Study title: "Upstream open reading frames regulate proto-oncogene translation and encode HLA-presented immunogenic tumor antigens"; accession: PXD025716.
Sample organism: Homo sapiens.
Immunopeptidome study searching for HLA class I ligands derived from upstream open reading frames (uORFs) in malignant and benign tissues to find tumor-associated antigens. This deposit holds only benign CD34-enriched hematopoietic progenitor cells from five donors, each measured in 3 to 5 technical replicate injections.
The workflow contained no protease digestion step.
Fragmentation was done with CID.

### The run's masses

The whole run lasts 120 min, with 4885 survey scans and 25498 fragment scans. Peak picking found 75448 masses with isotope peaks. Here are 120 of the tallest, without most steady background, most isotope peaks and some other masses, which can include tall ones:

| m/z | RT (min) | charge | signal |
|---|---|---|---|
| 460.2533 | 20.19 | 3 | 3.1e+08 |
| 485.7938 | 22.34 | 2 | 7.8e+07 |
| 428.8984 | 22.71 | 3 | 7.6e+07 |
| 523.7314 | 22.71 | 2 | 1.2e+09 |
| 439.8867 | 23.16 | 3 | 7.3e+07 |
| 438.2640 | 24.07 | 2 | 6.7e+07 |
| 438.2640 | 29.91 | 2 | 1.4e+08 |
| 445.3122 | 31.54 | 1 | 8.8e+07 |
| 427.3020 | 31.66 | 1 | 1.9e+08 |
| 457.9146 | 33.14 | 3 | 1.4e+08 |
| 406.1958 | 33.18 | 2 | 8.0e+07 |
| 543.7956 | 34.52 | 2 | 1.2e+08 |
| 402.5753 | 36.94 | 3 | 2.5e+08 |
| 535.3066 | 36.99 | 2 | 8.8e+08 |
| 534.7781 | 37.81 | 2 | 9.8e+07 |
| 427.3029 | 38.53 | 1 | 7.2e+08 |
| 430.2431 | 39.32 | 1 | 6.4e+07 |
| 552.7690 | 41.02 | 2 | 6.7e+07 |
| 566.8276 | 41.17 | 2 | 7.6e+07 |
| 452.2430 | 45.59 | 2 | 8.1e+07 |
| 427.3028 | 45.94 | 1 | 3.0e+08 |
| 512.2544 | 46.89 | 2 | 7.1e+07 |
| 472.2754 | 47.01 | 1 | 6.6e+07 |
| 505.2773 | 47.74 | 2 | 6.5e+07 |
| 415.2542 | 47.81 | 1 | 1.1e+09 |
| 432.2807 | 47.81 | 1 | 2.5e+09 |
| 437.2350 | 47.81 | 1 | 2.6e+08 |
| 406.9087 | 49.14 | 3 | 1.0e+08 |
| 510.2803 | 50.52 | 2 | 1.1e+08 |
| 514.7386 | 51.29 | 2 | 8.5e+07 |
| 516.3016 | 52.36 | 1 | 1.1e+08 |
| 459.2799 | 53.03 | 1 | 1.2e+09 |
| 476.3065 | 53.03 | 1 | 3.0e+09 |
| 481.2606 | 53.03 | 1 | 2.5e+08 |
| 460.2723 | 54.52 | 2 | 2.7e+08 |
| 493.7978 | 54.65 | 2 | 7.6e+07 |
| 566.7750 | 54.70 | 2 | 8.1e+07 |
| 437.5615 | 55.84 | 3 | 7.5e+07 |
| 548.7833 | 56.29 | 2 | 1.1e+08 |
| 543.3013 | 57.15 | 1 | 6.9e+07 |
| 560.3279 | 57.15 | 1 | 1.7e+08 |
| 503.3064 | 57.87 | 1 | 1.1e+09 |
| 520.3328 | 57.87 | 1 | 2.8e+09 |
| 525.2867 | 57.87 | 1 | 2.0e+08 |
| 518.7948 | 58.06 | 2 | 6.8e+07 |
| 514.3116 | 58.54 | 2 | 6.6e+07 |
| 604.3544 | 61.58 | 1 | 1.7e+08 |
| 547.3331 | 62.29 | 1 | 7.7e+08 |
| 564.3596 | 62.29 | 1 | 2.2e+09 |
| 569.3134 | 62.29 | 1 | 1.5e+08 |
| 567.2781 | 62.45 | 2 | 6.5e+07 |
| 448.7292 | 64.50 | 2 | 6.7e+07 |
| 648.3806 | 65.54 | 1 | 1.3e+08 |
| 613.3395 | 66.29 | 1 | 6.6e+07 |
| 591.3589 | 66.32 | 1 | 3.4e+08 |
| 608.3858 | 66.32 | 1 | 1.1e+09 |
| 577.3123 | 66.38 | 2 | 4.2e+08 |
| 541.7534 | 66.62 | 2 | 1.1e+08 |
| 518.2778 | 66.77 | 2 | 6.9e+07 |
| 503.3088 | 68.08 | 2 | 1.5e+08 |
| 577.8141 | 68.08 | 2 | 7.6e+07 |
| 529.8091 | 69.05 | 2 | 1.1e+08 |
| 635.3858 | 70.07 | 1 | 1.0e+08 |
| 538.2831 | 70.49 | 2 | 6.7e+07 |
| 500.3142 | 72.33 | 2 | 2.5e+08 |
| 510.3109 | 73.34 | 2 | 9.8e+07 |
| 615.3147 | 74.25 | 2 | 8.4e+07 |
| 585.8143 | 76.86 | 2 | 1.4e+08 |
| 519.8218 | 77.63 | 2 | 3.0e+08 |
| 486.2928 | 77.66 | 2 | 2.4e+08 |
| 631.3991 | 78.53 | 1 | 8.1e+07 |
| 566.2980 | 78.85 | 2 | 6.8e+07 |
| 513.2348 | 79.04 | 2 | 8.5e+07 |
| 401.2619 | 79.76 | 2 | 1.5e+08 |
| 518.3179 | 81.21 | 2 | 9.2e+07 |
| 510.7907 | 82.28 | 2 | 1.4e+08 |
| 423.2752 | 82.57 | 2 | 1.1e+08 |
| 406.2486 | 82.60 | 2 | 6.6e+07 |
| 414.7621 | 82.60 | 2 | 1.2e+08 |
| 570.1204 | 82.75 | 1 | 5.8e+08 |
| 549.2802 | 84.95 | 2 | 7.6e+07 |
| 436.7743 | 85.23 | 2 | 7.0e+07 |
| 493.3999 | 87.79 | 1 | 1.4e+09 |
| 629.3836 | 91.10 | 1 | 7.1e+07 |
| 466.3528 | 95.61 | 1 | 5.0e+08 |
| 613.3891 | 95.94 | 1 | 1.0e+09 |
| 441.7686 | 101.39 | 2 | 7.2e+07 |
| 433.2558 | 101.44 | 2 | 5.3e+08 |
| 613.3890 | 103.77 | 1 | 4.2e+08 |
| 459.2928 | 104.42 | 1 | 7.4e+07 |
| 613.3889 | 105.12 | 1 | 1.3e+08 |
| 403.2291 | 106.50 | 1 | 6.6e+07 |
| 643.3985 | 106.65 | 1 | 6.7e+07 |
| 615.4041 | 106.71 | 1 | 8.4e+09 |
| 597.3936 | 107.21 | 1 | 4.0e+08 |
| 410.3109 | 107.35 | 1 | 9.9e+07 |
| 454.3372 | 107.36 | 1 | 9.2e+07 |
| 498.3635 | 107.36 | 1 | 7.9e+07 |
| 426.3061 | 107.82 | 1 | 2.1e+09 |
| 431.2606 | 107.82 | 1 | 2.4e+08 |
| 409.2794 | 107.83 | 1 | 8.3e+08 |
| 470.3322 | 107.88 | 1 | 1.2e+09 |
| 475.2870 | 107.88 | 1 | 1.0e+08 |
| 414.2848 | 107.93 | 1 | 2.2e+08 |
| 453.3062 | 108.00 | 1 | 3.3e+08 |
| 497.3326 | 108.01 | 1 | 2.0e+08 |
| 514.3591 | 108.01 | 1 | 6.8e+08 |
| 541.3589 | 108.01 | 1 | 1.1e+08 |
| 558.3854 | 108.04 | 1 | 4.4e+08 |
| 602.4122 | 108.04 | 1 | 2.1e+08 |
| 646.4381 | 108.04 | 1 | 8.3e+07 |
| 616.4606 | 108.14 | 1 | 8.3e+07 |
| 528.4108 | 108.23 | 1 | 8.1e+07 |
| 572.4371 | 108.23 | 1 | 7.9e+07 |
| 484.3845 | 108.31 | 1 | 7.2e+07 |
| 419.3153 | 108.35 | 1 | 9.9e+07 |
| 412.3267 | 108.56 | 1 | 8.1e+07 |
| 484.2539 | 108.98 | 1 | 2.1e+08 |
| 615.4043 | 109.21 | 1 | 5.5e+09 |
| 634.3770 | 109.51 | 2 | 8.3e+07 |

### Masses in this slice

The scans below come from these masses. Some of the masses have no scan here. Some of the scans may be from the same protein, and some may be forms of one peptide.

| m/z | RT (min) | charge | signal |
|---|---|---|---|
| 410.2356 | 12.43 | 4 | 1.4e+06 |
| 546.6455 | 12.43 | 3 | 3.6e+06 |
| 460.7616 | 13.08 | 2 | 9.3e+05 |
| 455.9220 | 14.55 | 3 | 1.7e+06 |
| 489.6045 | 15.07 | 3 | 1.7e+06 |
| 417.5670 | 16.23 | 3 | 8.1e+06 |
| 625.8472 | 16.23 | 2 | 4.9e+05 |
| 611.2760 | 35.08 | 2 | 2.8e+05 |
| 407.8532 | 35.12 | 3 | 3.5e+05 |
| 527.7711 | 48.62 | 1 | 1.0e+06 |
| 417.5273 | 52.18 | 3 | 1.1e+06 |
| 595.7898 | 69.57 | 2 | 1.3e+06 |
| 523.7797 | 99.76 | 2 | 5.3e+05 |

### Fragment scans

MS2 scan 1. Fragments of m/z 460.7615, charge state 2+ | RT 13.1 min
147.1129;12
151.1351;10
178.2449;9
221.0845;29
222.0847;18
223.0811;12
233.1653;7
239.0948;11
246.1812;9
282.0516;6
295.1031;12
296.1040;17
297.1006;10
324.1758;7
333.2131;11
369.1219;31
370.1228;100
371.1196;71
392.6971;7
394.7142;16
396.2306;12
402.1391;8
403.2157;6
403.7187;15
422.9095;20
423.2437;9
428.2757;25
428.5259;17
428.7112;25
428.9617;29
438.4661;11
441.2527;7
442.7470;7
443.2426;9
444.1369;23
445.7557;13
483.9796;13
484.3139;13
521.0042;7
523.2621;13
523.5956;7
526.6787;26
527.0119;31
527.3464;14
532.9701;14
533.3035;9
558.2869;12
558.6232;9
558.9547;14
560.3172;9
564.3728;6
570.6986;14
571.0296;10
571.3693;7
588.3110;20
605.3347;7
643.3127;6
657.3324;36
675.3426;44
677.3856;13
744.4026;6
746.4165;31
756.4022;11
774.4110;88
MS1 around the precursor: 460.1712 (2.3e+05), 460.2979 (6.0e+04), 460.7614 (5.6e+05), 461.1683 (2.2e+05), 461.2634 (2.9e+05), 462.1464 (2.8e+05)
Sequence: SRSGSISVK [0.95]
Peak assignments: y1 (147.1129) | y2 (246.1812) | y3 (333.2131) | y7 (677.3856) | b6 (588.3110) | b7 (675.3426) | b8 (774.4110) | b7-H2O (657.3324) | b8-H2O (756.4022) | a6 (560.3172) | a8 (746.4165)

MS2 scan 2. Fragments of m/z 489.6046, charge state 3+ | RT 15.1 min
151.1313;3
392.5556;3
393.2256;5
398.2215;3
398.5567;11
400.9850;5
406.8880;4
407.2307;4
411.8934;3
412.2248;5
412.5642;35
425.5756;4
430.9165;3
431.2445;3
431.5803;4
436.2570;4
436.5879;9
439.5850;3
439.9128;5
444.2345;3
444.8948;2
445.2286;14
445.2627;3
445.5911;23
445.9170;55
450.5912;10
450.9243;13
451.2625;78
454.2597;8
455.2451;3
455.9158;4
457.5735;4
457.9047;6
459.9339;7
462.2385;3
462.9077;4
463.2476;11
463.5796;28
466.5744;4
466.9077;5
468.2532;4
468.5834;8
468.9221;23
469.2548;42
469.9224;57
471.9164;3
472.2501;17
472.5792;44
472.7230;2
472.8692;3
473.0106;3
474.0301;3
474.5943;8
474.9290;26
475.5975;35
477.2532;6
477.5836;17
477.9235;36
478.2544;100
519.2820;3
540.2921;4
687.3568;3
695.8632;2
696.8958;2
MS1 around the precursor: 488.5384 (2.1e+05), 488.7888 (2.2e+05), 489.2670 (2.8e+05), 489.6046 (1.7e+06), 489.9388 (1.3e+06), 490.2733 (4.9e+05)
Sequence: TWRRWHRRVN [0.90]
Peak assignments: b3 (444.2345) | b6 2+ (462.2385) | b7 2+ (540.2921)

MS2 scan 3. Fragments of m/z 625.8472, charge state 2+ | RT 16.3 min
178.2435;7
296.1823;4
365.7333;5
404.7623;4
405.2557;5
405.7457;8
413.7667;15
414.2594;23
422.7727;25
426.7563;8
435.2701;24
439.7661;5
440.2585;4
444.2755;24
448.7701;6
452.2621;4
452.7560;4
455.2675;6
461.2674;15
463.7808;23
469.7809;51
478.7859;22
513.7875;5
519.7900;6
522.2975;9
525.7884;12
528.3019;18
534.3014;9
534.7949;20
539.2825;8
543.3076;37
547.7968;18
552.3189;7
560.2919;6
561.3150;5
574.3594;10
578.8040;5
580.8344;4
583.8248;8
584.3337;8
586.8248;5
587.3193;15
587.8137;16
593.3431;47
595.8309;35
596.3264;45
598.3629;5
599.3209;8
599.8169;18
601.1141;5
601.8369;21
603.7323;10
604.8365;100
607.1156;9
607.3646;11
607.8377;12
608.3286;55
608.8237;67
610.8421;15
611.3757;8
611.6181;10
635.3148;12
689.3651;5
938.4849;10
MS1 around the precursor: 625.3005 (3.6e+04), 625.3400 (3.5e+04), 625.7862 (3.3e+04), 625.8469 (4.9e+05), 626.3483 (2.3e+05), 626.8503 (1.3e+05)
Sequence: RRFRPRSEF [0.99]
Peak assignments: y5 (635.3148) | y7 (938.4849) | y8 2+ (547.7968) | b6 2+ (435.2701) | b7 2+ (478.7859) | b8 2+ (543.3076) | y8-NH3 2+ (539.2825) | b2-NH3 (296.1823) | b4-H2O (598.3629) | b6-NH3 2+ (426.7563) | b7-H2O 2+ (469.7809) | b8-H2O 2+ (534.3014) | b8-NH3 2+ (534.7949)

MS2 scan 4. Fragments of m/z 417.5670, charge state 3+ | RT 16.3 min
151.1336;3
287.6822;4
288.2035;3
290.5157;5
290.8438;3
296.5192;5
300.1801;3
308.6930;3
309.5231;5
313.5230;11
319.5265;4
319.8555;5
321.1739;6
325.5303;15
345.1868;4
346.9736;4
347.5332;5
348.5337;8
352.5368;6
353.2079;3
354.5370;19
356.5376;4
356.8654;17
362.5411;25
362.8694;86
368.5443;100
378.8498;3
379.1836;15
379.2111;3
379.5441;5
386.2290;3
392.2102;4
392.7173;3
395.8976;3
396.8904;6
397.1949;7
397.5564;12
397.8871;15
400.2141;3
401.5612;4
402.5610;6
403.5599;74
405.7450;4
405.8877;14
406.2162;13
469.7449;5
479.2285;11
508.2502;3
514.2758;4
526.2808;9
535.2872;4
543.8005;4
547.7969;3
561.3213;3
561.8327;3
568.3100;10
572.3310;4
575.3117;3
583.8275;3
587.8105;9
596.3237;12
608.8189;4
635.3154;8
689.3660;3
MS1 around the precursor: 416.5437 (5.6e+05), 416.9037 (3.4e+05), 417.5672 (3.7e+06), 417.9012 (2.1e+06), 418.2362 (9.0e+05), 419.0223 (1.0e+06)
Sequence: RRFRPRSEF [0.90]
Peak assignments: y5 (635.3154) | y7 2+ (469.7449) | y8 2+ (547.7969) | b4 2+ (308.6930) | b4-NH3 2+ (300.1801)

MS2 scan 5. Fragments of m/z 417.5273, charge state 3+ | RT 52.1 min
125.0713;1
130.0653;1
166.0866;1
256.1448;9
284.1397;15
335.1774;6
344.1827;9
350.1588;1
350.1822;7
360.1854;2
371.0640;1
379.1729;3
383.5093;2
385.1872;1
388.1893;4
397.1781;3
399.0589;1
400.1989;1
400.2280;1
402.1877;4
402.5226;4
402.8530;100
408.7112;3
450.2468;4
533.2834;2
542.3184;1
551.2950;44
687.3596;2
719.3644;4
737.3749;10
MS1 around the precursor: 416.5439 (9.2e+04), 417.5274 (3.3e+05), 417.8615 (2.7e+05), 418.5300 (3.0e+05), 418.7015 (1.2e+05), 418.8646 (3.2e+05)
Sequence: unknown

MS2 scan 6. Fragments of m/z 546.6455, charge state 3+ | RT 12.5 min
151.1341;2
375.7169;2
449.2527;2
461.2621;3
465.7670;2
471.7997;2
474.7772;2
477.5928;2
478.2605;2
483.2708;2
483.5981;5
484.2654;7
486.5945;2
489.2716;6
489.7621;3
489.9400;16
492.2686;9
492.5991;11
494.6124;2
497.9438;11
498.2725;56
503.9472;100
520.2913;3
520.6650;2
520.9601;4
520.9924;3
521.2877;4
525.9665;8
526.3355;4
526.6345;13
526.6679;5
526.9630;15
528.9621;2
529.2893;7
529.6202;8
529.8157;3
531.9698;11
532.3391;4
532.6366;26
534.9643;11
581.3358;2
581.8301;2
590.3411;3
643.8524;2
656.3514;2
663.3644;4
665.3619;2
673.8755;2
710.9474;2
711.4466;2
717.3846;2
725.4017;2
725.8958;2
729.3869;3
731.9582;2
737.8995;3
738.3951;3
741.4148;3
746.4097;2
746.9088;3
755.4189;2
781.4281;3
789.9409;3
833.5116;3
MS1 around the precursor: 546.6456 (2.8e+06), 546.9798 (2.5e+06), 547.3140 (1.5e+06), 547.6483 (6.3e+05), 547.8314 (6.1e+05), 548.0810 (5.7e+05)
Sequence: RRWHRRVNTTQK [0.90]
Peak assignments: y10 2+ (663.3644) | y11 2+ (741.4148) | y11 3+ (494.6124) | b6 2+ (474.7772) | b8 2+ (581.3358) | b11 2+ (746.4097) | b10-NH3 2+ (673.8755) | b11-NH3 2+ (737.8995) | b11-NH3 2+ iso1 (738.3951) | b11 2+ iso1 (746.9088)

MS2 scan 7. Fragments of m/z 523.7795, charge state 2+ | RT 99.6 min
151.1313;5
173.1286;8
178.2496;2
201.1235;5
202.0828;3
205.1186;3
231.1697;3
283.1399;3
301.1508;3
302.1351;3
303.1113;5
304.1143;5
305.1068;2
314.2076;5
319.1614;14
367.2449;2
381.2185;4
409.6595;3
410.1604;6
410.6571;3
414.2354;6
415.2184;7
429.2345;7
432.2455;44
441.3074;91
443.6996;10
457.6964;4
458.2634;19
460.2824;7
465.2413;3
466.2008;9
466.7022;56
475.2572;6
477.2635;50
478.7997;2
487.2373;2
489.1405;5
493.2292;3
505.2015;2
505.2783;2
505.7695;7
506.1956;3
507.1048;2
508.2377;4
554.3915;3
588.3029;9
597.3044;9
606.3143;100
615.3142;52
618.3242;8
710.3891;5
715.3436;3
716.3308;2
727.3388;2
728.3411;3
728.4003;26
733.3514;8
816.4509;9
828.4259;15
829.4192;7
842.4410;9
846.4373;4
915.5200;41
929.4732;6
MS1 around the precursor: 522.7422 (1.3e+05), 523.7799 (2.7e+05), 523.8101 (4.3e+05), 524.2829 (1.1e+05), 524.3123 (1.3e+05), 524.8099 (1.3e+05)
Sequence: SIIDWLNSV [0.99]
Peak assignments: y2 (205.1186) | y3 (319.1614) | y4 (432.2455) | y5 (618.3242) | y6 (733.3514) | y7 (846.4373) | b2 (201.1235) | b3 (314.2076) | b4 (429.2345) | b5 (615.3142) | b6 (728.4003) | b7 (842.4410) | b8 (929.4732) | y3-H2O (301.1508) | y3-NH3 (302.1351) | y4-H2O (414.2354) | y4-NH3 (415.2184) | y6-H2O (715.3436) | y6-NH3 (716.3308) | y7-H2O (828.4259) | b5-H2O (597.3044) | b6-H2O (710.3891) | a2 (173.1286)
Probable second peptide in the scan: TYLDIPLVI, charge 2, m/z 523.81; its peaks: y2 (231.1697) | y4 (441.3074) | b4 (493.2292) | y5 (554.3915) | b5 (606.3143) | b7 (816.4509) | b8 (915.5200)

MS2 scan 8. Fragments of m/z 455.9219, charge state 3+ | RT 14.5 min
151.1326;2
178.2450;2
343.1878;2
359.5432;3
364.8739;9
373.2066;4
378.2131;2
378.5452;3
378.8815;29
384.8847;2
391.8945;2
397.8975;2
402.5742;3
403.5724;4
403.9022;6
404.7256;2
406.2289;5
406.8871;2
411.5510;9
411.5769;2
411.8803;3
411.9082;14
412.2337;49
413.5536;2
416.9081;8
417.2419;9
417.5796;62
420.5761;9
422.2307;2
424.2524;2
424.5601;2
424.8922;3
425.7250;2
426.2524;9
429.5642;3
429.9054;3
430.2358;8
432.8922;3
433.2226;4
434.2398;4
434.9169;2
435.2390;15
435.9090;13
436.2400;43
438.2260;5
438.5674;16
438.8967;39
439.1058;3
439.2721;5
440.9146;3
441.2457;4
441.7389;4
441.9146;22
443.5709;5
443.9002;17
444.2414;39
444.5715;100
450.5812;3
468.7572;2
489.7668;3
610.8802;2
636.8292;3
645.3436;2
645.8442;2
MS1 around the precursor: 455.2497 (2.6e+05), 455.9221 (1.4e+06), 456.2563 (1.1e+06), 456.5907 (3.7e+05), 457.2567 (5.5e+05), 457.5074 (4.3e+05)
Sequence: WRRWHRRVN [0.90]
Peak assignments: y6 2+ (434.2398) | b2 (343.1878) | b6 2+ (489.7668) | y6-NH3 2+ (425.7250)

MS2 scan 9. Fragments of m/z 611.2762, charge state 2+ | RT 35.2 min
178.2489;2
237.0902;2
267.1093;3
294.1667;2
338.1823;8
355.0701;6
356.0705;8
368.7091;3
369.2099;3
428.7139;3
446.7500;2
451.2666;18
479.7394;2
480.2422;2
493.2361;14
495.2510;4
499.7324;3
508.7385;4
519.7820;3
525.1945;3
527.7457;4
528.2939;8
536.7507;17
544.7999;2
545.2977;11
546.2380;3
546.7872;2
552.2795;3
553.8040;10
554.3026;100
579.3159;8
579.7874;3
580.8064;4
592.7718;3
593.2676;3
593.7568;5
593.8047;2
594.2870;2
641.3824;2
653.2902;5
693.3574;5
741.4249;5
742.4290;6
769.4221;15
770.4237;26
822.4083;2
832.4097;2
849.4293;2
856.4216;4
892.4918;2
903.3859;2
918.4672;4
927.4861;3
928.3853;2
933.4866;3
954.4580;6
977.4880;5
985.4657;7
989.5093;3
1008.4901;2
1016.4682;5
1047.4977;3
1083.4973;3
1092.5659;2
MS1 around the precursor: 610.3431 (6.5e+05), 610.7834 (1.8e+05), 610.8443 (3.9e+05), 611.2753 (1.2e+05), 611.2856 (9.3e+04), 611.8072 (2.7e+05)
Sequence: HRWVNYESM [0.99]
Peak assignments: y2 (237.0902) | y7 (928.3853) | b2 (294.1667) | b3 (480.2422) | b4 (579.3159) | b5 (693.3574) | b6 (856.4216) | b6 2+ (428.7139) | b7 (985.4657) | b7 2+ (493.2361) | b8 2+ (536.7507) | b8-H2O 2+ (527.7457)

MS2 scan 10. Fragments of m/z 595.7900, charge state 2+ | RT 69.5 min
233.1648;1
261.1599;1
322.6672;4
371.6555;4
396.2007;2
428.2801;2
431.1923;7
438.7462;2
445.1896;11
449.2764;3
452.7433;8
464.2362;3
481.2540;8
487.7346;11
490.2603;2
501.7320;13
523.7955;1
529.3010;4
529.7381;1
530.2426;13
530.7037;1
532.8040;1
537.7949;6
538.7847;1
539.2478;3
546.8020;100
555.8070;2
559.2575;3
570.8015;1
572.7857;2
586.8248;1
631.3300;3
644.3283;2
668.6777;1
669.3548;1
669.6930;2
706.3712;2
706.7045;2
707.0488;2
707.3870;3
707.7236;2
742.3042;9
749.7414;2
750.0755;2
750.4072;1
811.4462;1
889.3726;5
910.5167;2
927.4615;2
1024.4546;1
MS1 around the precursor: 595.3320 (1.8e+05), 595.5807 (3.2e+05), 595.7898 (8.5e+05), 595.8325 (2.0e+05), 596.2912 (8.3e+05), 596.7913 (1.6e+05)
Sequence: NYYVDSFLLG [0.75]; something unlisted [0.25]
Peak assignments: y4 (449.2764) | y7 (750.4072) | b6 (742.3042) | b7 (889.3726)

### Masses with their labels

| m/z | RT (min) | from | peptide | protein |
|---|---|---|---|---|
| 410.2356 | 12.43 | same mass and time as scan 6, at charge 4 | RRWHRRVNTTQK | RPL4 |
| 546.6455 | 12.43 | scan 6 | RRWHRRVNTTQK | RPL4 |
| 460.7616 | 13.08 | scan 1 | SRSGSISVK | PNISR |
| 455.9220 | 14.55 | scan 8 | WRRWHRRVN | RPL4 |
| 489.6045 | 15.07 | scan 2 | TWRRWHRRVN | RPL4 |
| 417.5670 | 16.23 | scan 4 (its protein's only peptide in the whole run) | RRFRPRSEF | CUL7 (rests on one peptide) |
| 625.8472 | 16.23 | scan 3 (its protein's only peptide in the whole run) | RRFRPRSEF | CUL7 (rests on one peptide) |
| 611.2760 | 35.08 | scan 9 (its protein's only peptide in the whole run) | HRWVNYESM | CYB5R4 (rests on one peptide) |
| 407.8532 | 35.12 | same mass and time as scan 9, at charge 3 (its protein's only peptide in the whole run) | HRWVNYESM | CYB5R4 (rests on one peptide) |
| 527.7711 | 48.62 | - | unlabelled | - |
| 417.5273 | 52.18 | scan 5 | unlabelled | - |
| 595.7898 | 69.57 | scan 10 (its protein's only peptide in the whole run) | NYYVDSFLLG (uncertain) | HOXA9, if the peptide is right (rests on one peptide) |
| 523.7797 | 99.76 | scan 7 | SIIDWLNSV | RLIM |

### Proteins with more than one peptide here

- Scans 2, 6 and 8: 3 peptides of Large ribosomal subunit protein uL4 (RPL4, P36578). These scans cover residues 107-120 of its 427 residues.